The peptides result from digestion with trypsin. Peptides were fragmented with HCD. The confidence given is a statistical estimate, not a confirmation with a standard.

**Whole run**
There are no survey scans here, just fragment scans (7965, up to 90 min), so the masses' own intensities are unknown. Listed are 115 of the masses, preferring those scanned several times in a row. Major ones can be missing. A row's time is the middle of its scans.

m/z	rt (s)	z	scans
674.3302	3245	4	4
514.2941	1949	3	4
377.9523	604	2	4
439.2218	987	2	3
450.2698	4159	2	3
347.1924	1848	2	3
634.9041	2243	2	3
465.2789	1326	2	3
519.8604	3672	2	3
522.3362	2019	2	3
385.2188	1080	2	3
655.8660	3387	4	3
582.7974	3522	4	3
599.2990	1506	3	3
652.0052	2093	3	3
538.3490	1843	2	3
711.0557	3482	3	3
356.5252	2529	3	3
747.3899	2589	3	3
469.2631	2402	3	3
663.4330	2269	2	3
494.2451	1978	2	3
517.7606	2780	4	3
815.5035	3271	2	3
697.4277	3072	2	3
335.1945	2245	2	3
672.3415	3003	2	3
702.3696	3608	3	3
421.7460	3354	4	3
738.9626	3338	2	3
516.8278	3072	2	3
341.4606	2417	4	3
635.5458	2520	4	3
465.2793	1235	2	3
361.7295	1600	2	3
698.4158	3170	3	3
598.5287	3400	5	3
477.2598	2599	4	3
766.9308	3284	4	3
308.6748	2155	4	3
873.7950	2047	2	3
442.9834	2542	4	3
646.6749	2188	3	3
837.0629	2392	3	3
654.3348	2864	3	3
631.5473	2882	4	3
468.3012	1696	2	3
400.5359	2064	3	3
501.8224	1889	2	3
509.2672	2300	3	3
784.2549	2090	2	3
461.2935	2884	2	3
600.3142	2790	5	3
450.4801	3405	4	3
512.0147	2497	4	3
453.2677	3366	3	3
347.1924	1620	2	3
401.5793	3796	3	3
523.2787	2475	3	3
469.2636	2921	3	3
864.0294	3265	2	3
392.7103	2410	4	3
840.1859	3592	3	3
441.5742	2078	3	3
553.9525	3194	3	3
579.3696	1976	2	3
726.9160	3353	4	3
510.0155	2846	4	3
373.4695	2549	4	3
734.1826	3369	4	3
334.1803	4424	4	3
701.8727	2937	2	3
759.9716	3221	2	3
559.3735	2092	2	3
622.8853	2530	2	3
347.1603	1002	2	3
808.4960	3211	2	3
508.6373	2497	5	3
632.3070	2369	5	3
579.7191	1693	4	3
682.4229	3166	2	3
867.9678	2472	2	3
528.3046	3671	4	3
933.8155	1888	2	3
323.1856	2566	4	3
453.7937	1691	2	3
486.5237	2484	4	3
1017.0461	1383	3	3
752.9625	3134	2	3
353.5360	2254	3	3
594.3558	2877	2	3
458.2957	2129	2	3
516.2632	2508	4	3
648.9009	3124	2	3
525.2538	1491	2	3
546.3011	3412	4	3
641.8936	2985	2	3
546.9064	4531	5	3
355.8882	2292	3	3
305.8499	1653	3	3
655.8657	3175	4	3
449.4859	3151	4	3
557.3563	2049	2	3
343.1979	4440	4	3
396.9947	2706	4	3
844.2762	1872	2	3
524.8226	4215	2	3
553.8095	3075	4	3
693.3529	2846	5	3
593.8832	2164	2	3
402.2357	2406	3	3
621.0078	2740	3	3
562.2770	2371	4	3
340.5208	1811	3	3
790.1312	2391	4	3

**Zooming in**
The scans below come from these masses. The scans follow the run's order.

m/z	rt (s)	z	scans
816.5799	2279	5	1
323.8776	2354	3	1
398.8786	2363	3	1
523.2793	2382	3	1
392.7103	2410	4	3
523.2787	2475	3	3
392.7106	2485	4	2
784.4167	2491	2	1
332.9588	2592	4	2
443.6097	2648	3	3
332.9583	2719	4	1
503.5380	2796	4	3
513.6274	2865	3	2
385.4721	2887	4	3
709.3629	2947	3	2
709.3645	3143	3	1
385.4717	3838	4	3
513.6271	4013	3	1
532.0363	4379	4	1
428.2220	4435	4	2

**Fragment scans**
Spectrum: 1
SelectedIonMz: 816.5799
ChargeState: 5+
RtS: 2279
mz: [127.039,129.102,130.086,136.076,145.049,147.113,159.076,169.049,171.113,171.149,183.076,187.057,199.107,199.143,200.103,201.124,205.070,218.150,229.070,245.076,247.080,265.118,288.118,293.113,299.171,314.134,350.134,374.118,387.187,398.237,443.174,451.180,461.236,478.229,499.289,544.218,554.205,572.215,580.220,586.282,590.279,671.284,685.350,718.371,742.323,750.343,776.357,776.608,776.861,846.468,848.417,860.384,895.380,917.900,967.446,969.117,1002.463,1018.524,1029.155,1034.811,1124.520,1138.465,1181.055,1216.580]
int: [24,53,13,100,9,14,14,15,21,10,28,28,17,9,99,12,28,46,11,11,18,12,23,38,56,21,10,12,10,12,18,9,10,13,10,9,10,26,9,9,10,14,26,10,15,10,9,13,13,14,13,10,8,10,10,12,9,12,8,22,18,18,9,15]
Candidates: no peptide assigned

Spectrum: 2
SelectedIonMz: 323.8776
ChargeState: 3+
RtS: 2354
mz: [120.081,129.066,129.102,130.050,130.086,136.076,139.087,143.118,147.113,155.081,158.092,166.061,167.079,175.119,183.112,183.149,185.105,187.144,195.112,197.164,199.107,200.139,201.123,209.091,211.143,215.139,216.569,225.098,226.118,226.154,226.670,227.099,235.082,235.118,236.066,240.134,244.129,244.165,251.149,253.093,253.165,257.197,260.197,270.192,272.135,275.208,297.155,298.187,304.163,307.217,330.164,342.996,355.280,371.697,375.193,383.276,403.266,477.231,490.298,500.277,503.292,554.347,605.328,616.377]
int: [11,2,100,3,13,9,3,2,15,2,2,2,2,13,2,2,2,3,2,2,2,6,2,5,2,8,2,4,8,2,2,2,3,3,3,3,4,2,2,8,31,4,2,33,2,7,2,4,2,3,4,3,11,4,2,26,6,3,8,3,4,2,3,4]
Candidates:
#1 IRLPSGAKK [confident, 99%]
Assignments:
ion	m/z
y1-H2O	129.10
b2	270.19
b2-NH3	253.17
b3	383.28
y1	147.11
y1-NH3	130.09
a3	355.28
y5	490.30
y2	275.21
y4	403.27
y2-H2O	257.20

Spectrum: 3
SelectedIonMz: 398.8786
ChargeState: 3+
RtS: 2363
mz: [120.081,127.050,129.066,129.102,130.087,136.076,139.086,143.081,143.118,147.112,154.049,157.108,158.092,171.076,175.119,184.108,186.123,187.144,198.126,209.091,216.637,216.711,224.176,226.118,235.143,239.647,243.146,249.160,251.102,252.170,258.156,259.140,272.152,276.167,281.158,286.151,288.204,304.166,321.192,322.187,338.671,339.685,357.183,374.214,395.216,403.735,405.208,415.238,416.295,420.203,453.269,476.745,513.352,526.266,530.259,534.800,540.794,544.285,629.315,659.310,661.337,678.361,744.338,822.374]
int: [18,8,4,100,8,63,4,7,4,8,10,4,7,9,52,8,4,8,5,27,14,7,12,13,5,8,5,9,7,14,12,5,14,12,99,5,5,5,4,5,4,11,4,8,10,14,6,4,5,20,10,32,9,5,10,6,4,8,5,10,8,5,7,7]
Candidates:
#1 NKLYDERTR [confident, 99%]
Assignments:
ion	m/z
y4^2+	281.16
immonium Y	136.08
y1	175.12
y7^2+	476.75
y6^2+	420.20
y4-H2O^2+	272.15
y3^2+	216.64
b2-NH3	226.12
y2	276.17
y2-H2O	258.16
y5-NH3	659.31
y4-NH3	544.29
y1-NH3	158.09
y6-NH3	822.37
b2	243.15
ER internal	286.15
y2-NH3	259.14
y8^2+	540.79
y1-H2O	157.11
y5^2+	338.67
y3-NH3	415.24

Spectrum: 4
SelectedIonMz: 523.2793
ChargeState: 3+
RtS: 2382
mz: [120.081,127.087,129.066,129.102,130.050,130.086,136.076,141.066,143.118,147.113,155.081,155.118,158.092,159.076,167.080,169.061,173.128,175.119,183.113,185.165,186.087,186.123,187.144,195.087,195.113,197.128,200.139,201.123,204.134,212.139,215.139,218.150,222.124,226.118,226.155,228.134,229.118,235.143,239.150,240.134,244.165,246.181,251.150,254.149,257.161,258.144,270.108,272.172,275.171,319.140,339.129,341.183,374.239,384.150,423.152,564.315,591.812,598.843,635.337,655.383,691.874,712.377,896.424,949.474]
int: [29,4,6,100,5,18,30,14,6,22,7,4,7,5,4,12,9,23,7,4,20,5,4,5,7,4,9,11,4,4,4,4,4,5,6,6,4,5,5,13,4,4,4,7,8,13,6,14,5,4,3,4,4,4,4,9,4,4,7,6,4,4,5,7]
Candidates:
#1 ANLSDFDRFKVQK [confident, 99%]
Assignments:
ion	m/z
y1-H2O	129.10
immonium F	120.08
y1	147.11
b2	186.09
y1-NH3	130.09
y2-NH3	258.14
b2-NH3	169.06
y2-H2O	257.16
a2	158.09
y10^2+	635.34
y2	275.17
y9^2+	591.81
y11^2+	691.87
y3	374.24

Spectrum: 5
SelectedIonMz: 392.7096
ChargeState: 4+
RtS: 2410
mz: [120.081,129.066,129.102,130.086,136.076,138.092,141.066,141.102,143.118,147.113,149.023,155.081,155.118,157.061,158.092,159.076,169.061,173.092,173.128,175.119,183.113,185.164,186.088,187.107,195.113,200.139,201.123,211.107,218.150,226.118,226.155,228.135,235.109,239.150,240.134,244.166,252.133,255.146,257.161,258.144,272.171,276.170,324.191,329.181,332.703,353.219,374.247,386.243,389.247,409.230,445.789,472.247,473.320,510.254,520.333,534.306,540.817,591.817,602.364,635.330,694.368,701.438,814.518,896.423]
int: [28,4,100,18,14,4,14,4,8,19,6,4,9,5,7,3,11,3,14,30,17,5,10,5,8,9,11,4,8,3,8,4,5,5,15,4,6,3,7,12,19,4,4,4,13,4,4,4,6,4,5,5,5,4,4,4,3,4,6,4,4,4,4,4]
Same neutral mass as scan 4, at another charge and at about the same time. Shared peaks include that scan's b2, y1, y3, y9^2+ and y10^2+.
Candidates:
#1 ANLSDFDRFKVQK [confident, 99%]
Assignments:
ion	m/z
y1-H2O	129.10
immonium F	120.08
y1	147.11
y1-NH3	130.09
y2-NH3	258.14
b2-NH3	169.06
b2	186.09
y2-H2O	257.16
a2	158.09
y8^2+	534.31
y3	374.25
y2^2+	138.09
y10^2+	635.33
y9^2+	591.82

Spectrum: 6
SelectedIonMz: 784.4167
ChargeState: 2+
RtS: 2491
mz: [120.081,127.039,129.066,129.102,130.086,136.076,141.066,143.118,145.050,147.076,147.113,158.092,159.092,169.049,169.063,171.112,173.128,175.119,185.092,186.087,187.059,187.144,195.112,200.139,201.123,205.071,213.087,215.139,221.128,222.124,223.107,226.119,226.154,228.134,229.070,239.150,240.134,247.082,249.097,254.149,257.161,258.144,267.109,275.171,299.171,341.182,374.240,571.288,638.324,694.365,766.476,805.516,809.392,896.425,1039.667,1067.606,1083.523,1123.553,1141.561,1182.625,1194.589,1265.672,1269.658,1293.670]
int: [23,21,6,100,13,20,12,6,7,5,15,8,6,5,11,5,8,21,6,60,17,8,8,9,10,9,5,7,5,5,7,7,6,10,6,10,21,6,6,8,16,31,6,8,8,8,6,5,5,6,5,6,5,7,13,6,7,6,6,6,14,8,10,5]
Same neutral mass as scan 4, in a different charge state, but 2 min later. The peaks in common include scan 4's b2, y1, y2 and y3.
Candidates:
#1 ANLSDFDRFKVQK [confident, 99%]
Assignments:
ion	m/z
y1-H2O	129.10
b2	186.09
y2-NH3	258.14
immonium F	120.08
y2-H2O	257.16
y1	147.11
b10	1194.59
y1-NH3	130.09
b2-NH3	169.06
y10	1269.66
y2	275.17
b3	299.17
a2	158.09
y3	374.24
y8	1067.61
y9	1182.63
b11-H2O^2+	638.32

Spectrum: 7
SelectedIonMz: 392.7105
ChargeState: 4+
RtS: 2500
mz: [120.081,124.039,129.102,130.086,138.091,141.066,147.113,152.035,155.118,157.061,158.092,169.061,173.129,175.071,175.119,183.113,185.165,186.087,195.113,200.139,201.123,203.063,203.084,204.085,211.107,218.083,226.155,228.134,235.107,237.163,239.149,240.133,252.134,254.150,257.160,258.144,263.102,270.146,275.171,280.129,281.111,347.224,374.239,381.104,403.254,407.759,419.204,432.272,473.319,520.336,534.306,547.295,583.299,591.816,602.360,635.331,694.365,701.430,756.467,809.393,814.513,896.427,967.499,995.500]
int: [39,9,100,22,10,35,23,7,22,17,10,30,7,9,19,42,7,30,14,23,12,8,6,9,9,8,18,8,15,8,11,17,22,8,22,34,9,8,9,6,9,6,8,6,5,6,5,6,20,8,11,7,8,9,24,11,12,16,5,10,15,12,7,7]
The same neutral mass as scan 4, at another charge, but 2 min later. The peaks in common include that scan's b2, y1, y2, y3, y9^2+ and y10^2+.
Candidates:
#1 ANLSDFDRFKVQK [confident, 99%]
Assignments:
ion	m/z
y1-H2O	129.10
immonium F	120.08
y2-NH3	258.14
b2	186.09
b2-NH3	169.06
y1	147.11
y2-H2O	257.16
y1-NH3	130.09
y8^2+	534.31
y10^2+	635.33
a2	158.09
y2^2+	138.09
y9^2+	591.82
y2	275.17
y3	374.24
y9-NH3^2+	583.30
DRFK internal	547.30
RFK internal	432.27
y6^2+	403.25
FDR internal	419.20
Probably co-isolated: NANDLPKLVEGLKR, charge 4, m/z 392.48; its peaks: y1 175.12, y4 473.32, y5 602.36, y6 701.43, y7 814.51

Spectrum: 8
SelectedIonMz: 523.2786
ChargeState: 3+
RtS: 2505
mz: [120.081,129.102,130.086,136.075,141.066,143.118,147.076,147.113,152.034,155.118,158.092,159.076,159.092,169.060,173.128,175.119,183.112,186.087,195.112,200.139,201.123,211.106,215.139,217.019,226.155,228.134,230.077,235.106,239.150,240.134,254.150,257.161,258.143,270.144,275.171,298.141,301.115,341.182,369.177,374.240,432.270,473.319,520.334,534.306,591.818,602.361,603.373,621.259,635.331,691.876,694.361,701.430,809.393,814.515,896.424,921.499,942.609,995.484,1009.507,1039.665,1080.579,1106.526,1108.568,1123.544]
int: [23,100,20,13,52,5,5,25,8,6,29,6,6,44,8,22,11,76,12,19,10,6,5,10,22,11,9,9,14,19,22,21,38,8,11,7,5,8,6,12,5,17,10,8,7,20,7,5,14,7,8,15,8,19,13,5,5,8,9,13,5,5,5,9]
The same neutral mass as scan 7, at another charge and at about the same time. The peaks in common include that scan's b2, y1, y2, y3, y8^2+, y9^2+ and y10^2+.
Candidates:
#1 ANLSDFDRFKVQK [confident, 99%]
Assignments:
ion	m/z
y1-H2O	129.10
b2	186.09
b2-NH3	169.06
y2-NH3	258.14
a2	158.09
y1	147.11
immonium F	120.08
y2-H2O	257.16
y1-NH3	130.09
y10^2+	635.33
y3	374.24
y2	275.17
y8^2+	534.31
y9^2+	591.82
y11^2+	691.88
b4-NH3	369.18
RFK internal	432.27
Probably co-isolated: NANDLPKLVEGLKR, charge 3, m/z 522.97; its peaks: y1 175.12, y4 473.32, y5 602.36, y6 701.43, y7 814.52, y8 942.61, y9 1039.67

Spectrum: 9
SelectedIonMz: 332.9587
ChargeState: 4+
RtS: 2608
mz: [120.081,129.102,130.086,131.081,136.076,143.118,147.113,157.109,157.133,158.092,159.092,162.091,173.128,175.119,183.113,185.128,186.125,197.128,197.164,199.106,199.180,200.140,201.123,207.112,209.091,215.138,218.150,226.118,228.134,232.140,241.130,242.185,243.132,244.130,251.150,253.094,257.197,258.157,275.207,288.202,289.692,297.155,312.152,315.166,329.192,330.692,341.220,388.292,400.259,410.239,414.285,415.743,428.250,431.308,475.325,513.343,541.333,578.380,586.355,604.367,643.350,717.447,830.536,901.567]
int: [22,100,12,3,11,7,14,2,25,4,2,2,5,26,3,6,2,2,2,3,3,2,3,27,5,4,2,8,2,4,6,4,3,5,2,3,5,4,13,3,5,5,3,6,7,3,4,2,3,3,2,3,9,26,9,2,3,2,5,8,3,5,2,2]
Candidates:
#1 AIDKALLESIKK [confident, 99%]
Assignments:
ion	m/z
y1-H2O	129.10
a2	157.13
y1	147.11
y2	275.21
y1-NH3	130.09
b4	428.25
y4	475.33
y5	604.37
DKA internal	315.17
b2	185.13
y2-H2O	257.20
y5-H2O	586.36
y6	717.45
b4-H2O	410.24
y8	901.57
y3	388.29
y7	830.54

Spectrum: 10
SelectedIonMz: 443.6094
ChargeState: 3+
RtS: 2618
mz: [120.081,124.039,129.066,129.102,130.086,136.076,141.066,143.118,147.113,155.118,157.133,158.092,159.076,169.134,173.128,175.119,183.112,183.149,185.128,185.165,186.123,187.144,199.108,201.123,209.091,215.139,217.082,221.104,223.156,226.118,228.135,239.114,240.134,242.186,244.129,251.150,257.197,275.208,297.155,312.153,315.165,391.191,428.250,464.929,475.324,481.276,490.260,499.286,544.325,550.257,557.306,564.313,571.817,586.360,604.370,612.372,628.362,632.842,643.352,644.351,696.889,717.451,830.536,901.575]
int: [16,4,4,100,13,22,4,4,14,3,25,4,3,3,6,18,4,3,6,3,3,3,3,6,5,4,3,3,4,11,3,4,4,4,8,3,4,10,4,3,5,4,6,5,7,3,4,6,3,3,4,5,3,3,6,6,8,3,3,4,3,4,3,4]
Same neutral mass as scan 9, at another charge and at about the same time. The peaks in common include scan 9's b4, y1, y2, y4, y5, y6, y7 and y8.
Candidates:
#1 AIDKALLESIKK [confident, 99%]
Assignments:
ion	m/z
y1-H2O	129.10
a2	157.13
y1	147.11
y1-NH3	130.09
y2	275.21
y4	475.32
b4	428.25
b6	612.37
y5	604.37
b5	499.29
b2	185.13
DKA internal	315.17
y8	901.58
y6	717.45
y2-H2O	257.20
b5-H2O	481.28
y7	830.54
y5-H2O	586.36

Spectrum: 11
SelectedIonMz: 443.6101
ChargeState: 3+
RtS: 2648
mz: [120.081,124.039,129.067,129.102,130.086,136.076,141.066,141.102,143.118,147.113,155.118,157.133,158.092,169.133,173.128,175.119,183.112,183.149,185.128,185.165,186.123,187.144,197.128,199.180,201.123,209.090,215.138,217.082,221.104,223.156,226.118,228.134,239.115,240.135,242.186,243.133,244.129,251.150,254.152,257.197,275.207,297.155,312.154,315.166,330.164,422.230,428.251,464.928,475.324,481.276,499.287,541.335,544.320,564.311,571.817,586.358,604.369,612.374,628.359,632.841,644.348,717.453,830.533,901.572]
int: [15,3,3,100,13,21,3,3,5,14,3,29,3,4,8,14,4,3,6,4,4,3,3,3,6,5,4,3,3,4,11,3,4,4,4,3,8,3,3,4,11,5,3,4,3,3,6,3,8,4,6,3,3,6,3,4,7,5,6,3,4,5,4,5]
Same precursor as scan 10. Recurring here: scan 10's b6, y1, y2, y4, y5, y6, y7 and y8.
Candidates:
#1 AIDKALLESIKK [confident, 99%]
Assignments:
ion	m/z
y1-H2O	129.10
a2	157.13
y1	147.11
y1-NH3	130.09
y2	275.21
y4	475.32
y5	604.37
b4	428.25
b2	185.13
b5	499.29
b6	612.37
y8	901.57
y6	717.45
DKA internal	315.17
y2-H2O	257.20
b5-H2O	481.28
y5-H2O	586.36
y7	830.53
LES-H2O internal	312.15
LES internal	330.16

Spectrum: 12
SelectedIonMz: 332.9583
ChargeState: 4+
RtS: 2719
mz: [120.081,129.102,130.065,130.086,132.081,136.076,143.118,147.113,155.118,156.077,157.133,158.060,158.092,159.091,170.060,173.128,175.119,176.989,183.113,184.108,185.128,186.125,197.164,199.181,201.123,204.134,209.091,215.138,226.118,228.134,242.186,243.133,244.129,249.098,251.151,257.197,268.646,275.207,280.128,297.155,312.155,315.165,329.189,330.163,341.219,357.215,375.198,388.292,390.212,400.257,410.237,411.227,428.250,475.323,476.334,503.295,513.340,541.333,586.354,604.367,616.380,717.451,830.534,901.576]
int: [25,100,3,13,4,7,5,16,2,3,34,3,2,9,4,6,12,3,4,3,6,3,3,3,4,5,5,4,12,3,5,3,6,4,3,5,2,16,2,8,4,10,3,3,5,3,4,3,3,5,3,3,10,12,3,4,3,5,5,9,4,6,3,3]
Same precursor as scan 9, but 2 min later. The peaks in common include scan 9's y1, y2, y3, y4, y5, y6, y7 and y8.
Candidates:
#1 AIDKALLESIKK [confident, 99%]
Assignments:
ion	m/z
y1-H2O	129.10
a2	157.13
y2	275.21
y1	147.11
y1-NH3	130.09
y4	475.32
b4	428.25
DKA internal	315.17
y5	604.37
y6	717.45
b2	185.13
y5-H2O	586.35
y2-H2O	257.20
a4	400.26
LES-H2O internal	312.16
IDK internal	357.22
y3	388.29
b4-H2O	410.24
b4-NH3	411.23
LES internal	330.16
y7	830.53
y8	901.58

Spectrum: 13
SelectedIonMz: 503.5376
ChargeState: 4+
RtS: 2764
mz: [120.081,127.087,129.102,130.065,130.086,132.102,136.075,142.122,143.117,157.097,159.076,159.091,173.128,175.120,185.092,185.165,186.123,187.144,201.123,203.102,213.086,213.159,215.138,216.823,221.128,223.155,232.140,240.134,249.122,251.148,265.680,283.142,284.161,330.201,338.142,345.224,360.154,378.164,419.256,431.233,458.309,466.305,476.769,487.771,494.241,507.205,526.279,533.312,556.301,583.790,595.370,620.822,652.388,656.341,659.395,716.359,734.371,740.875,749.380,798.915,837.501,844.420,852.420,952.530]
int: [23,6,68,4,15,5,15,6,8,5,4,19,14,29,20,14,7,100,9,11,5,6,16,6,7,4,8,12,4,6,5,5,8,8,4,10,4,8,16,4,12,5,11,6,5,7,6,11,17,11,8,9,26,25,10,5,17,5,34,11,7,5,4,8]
Candidates:
#1 (+42.01)-STFEKVIVIDGKGHLLGR [confident, 99%]
Assignments:
ion	m/z
y1	175.12
y6	652.39
immonium F	120.08
b6	734.37
y8^2+	419.26
y4	458.31
y9^2+	476.77
a2	203.10
y10^2+	533.31
y3	345.22
b3	378.16
y9	952.53
y2	232.14
y5	595.37
b4	507.21
y8	837.50
b6-H2O	716.36
b2-H2O	213.09
b3-H2O	360.15

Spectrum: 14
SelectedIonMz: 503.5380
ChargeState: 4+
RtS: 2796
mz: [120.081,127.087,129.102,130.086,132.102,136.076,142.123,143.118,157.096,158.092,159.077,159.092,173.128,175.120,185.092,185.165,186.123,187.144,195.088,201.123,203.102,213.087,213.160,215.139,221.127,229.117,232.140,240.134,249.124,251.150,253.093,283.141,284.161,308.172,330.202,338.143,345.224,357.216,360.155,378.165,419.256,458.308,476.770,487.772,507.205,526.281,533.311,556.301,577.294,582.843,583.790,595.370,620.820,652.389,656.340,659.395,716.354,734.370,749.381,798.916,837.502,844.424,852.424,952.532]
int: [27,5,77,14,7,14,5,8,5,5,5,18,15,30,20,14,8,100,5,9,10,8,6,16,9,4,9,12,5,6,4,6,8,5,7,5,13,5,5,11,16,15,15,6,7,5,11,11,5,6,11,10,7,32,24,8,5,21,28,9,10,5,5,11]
Same precursor as scan 13. Recurring here: scan 13's y4, y5, y6, y8, y8^2+, y9, y9^2+ and y10^2+.
Candidates:
#1 (+42.01)-STFEKVIVIDGKGHLLGR [confident, 99%]
Assignments:
ion	m/z
y6	652.39
y1	175.12
immonium F	120.08
b6	734.37
y8^2+	419.26
y4	458.31
y9^2+	476.77
y3	345.22
b3	378.17
y9	952.53
y10^2+	533.31
y5	595.37
y8	837.50
a2	203.10
y2	232.14
b2-H2O	213.09
b4	507.21
y11^2+	582.84
b6-H2O	716.35
b3-H2O	360.16
GHL internal	308.17
y1-NH3	158.09

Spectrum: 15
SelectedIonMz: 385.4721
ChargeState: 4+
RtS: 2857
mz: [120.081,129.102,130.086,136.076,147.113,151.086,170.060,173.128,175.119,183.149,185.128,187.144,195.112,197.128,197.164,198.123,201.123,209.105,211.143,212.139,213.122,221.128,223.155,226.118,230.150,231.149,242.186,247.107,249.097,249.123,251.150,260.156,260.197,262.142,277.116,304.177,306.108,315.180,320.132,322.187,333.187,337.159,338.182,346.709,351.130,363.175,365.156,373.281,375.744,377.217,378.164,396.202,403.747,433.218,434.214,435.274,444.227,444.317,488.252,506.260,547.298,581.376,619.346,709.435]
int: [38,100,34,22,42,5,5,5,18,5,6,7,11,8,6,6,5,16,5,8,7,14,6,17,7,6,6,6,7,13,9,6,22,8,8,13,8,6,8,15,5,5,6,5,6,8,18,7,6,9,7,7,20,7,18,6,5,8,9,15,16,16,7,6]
Candidates:
#1 KTFELNPQHAIIK [confident, 99%]
Assignments:
ion	m/z
y1-H2O	129.10
y1	147.11
immonium F	120.08
y1-NH3	130.09
y2	260.20
y7^2+	403.75
PQHA internal	434.21
y5	581.38
PQHAI internal	547.30
HAI internal	322.19
b4	506.26
b4-H2O	488.25
b3	377.22
PQH internal	363.18
b2-H2O	212.14
y4	444.32
y3	373.28
b2	230.15
TFE internal	378.16
b2-NH3	213.12
b5	619.35
y3^2+	187.14
HAII internal	435.27
y2-H2O	242.19
y6	709.44
QHA internal	337.16
y6-NH3^2+	346.71

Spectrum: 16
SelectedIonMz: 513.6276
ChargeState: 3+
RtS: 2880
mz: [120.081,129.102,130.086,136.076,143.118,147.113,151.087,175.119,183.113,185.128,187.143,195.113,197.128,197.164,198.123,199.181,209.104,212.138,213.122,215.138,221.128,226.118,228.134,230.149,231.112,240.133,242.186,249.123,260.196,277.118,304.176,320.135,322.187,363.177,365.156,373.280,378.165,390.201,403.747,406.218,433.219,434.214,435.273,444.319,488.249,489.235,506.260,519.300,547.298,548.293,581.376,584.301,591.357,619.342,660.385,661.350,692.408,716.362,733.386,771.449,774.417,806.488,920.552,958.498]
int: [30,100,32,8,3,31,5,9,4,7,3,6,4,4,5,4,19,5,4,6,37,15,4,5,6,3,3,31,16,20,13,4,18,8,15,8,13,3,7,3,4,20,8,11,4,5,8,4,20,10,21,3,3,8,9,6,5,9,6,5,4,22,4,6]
The same neutral mass as scan 15, at another charge and at about the same time. Recurring here: scan 15's b5, y1, y2, y3, y3^2+, y4, y5 and y7^2+.
Candidates:
#1 KTFELNPQHAIIK [confident, 99%]
Assignments:
ion	m/z
y1-H2O	129.10
y1-NH3	130.09
y1	147.11
immonium F	120.08
y7	806.49
y5	581.38
PQHA internal	434.21
PQHAI internal	547.30
HAI internal	322.19
y2	260.20
TFE internal	378.17
y4	444.32
b6-NH3	716.36
PQHAII internal	660.39
b5	619.34
PQH internal	363.18
HAII internal	435.27
b4	506.26
y3	373.28
y7^2+	403.75
b8	958.50
b6	733.39
y6-NH3	692.41
b2-H2O	212.14
b4-NH3	489.24
b2	230.15
b2-NH3	213.12
b4-H2O	488.25
y3^2+	187.14
y2-H2O	242.19
FEL internal	390.20

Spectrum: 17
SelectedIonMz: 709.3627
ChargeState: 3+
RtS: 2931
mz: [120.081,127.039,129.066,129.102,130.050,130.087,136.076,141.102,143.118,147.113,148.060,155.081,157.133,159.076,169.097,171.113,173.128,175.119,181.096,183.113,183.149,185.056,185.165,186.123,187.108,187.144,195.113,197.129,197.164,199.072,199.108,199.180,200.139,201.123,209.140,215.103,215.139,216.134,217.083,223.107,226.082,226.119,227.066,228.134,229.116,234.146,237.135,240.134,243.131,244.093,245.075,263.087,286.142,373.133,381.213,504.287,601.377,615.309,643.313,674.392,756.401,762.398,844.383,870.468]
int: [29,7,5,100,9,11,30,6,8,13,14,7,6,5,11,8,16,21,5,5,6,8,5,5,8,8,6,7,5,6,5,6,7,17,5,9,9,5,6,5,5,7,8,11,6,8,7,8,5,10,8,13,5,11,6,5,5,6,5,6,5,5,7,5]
Candidates:
#1 KFLDGIYVSERNTIVQDE [probable, 90%]
Assignments:
ion	m/z
immonium Y	136.08
immonium F	120.08
y1	148.06
y2	263.09
y3-H2O	373.13
y1-H2O	130.05
y2-H2O	245.08
b6	674.39
b13^2+	762.40
b4	504.29
b3-H2O^2+	186.12
LDG internal	286.14

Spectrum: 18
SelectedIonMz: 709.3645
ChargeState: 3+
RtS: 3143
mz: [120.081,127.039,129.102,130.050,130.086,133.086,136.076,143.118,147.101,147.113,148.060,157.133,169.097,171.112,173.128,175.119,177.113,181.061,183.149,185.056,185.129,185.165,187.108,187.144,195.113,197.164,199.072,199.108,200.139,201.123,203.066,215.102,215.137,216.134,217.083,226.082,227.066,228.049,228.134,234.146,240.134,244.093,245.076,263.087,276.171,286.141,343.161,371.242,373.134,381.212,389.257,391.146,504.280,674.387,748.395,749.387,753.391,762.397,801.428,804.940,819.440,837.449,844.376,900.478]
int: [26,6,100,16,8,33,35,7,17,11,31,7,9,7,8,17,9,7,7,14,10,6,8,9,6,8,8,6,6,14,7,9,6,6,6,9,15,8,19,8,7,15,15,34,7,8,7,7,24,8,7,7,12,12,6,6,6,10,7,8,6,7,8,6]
The same precursor as scan 17, but 4 min later. Shared peaks include that scan's b4, b6, b13^2+, y1 and y2.
Candidates:
#1 KFLDGIYVSERNTIVQDE [confident, 99%]
Assignments:
ion	m/z
immonium Y	136.08
y2	263.09
y1	148.06
immonium F	120.08
y3-H2O	373.13
y1-H2O	130.05
y2-H2O	245.08
b4	504.28
b6	674.39
b13^2+	762.40
LDG internal	286.14
b7	837.45
y3	391.15
b3-H2O	371.24
VQD internal	343.16
b3	389.26
b2	276.17
b13-H2O^2+	753.39
b7-H2O	819.44

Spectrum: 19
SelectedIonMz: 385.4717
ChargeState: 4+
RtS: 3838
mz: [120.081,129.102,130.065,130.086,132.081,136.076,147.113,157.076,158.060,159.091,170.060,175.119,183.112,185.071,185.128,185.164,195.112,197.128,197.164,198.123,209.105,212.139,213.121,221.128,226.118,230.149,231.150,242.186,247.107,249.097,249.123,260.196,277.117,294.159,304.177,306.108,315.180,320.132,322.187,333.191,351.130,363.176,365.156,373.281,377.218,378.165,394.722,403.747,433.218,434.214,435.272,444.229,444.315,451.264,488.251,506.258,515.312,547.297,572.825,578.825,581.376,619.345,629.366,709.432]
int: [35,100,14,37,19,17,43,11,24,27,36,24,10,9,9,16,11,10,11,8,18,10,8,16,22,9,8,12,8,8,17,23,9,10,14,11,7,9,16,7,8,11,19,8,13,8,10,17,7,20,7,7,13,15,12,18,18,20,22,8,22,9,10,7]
Same precursor as scan 15, but 16 min later. The peaks in common include scan 15's b5, y1, y2, y3, y4, y5, y6 and y7^2+.
Candidates:
#1 KTFELNPQHAIIK [confident, 99%]
Assignments:
ion	m/z
y1-H2O	129.10
y1	147.11
y1-NH3	130.09
immonium F	120.08
y2	260.20
y10-H2O^2+	572.83
y5	581.38
PQHAI internal	547.30
PQHA internal	434.21
b4	506.26
y7^2+	403.75
HAI internal	322.19
b3	377.22
y4	444.32
b4-H2O	488.25
y2-H2O	242.19
PQH internal	363.18
b2-H2O	212.14
b5	619.35
b2	230.15
TFE internal	378.17
b2-NH3	213.12
y3	373.28
HAII internal	435.27
y6	709.43

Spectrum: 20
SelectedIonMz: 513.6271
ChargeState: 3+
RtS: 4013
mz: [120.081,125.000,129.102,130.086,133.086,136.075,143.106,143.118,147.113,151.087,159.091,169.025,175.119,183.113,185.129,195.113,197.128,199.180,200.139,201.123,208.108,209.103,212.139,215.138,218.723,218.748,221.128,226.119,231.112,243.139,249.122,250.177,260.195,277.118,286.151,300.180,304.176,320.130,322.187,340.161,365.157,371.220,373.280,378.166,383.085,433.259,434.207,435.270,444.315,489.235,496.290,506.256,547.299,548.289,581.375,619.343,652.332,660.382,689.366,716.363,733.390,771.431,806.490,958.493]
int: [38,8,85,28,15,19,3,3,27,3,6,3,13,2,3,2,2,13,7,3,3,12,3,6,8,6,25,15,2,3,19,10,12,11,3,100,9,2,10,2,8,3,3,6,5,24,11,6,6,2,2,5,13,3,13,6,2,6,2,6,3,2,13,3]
Same neutral mass as scan 15, at another charge, but 19 min later. Recurring here: that scan's b4, b5, y1, y2, y3, y4 and y5.
Candidates:
#1 KTFELNPQHAIIK [confident, 99%]
Assignments:
ion	m/z
y1-H2O	129.10
immonium F	120.08
y1-NH3	130.09
y1	147.11
PQHAI internal	547.30
y7	806.49
y5	581.38
y2	260.20
HAI internal	322.19
y4	444.32
b5	619.34
b6-NH3	716.36
PQHAII internal	660.38
TFE internal	378.17
HAII internal	435.27
b4	506.26
y3	373.28
b9^2+	548.29
b6	733.39
b2-H2O	212.14
b8	958.49
NPQ internal	340.16
b4-NH3	489.24

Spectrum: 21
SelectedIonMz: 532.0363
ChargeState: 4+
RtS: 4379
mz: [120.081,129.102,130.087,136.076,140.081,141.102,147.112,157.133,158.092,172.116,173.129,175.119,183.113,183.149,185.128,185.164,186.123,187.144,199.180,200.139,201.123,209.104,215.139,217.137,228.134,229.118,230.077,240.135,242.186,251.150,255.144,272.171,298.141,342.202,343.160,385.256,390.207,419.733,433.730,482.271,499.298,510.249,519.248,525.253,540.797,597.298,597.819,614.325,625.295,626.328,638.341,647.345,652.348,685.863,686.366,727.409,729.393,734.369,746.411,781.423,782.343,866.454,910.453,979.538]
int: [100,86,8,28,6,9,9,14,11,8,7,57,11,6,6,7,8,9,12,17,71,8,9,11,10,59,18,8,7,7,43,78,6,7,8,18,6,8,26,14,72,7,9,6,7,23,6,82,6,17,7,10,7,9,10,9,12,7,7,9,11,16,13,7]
Candidates:
#1 DLIKGMAHITGGGFIDNIPR [confident, 99%]
Assignments:
ion	m/z
immonium F	120.08
y5	614.33
y2	272.17
y4	499.30
a2	201.12
b2	229.12
y1	175.12
y2-NH3	255.14
b8^2+	433.73
y5-NH3	597.30
DN internal	230.08
y3	385.26
NI-CO internal	200.14
b13^2+	626.33
b8	866.45
y4-NH3	482.27
b7	729.39
y1-NH3	158.09
NI internal	228.13
IT internal	215.14
IT-CO internal	187.14
y6	727.41
IDN internal	343.16
KG internal	186.12
AH internal	209.10
HI internal	251.15
b3	342.20
IK internal	242.19
b10^2+	540.80
b9	979.54
b12^2+	597.82

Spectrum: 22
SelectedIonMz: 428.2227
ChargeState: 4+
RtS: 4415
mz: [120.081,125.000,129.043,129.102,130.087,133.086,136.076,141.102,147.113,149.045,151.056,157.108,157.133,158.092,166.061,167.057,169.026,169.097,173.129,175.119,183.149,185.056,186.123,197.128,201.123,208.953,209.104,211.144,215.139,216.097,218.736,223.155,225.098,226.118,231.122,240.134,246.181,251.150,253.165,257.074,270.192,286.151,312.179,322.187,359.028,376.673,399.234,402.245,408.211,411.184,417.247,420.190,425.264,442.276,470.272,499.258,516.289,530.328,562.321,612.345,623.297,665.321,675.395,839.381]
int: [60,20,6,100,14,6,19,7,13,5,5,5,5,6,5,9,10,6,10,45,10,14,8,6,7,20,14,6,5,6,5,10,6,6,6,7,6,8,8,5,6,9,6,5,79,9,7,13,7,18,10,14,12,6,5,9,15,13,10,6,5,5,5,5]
Candidates:
#1 RNHSQESLELNVQR [confident, 99%]
Assignments:
ion	m/z
y1	175.12
b7-H2O^2+	411.18
y4	516.29
b7^2+	420.19
y3	402.25
b6^2+	376.67
y4-NH3	499.26
y2-NH3	286.15
b3	408.21
y1-NH3	158.09
y5-NH3	612.35
y1-H2O	157.11
b7	839.38
b5	623.30

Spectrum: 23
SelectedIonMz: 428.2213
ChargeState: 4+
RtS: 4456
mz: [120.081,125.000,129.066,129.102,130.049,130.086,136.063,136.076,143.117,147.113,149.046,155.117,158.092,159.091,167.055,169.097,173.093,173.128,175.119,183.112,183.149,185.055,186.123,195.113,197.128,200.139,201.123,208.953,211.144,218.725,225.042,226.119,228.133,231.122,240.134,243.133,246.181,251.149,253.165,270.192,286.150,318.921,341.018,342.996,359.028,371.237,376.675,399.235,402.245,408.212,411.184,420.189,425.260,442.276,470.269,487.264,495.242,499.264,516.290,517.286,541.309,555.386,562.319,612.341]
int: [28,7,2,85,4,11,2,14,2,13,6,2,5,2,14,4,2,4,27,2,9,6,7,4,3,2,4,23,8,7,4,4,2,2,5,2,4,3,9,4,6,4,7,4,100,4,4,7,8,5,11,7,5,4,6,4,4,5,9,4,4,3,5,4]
Same precursor as scan 22. Shared peaks include scan 22's b3, b6^2+, b7^2+, y1, y3 and y4.
Candidates:
#1 RNHSQESLELNVQR [confident, 99%]
Assignments:
ion	m/z
y1	175.12
b7-H2O^2+	411.18
y4	516.29
y3	402.25
b7^2+	420.19
y2-NH3	286.15
b3	408.21
y4-NH3	499.26
y1-NH3	158.09
b6^2+	376.68
y5-NH3	612.34
b4	495.24

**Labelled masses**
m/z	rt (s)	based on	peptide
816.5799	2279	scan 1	not assigned
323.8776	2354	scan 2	IRLPSGAKK
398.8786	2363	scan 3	NKLYDERTR
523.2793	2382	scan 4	ANLSDFDRFKVQK
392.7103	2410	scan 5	ANLSDFDRFKVQK
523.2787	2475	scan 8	ANLSDFDRFKVQK
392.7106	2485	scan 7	ANLSDFDRFKVQK
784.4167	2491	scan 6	ANLSDFDRFKVQK
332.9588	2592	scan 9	AIDKALLESIKK
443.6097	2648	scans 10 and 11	AIDKALLESIKK
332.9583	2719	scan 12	AIDKALLESIKK
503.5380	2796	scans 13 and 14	(+42.01)-STFEKVIVIDGKGHLLGR
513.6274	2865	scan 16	KTFELNPQHAIIK
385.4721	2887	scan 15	KTFELNPQHAIIK
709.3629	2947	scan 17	KFLDGIYVSERNTIVQDE
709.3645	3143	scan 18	KFLDGIYVSERNTIVQDE
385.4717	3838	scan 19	KTFELNPQHAIIK
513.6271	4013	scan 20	KTFELNPQHAIIK
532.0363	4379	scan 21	DLIKGMAHITGGGFIDNIPR
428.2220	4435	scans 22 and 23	RNHSQESLELNVQR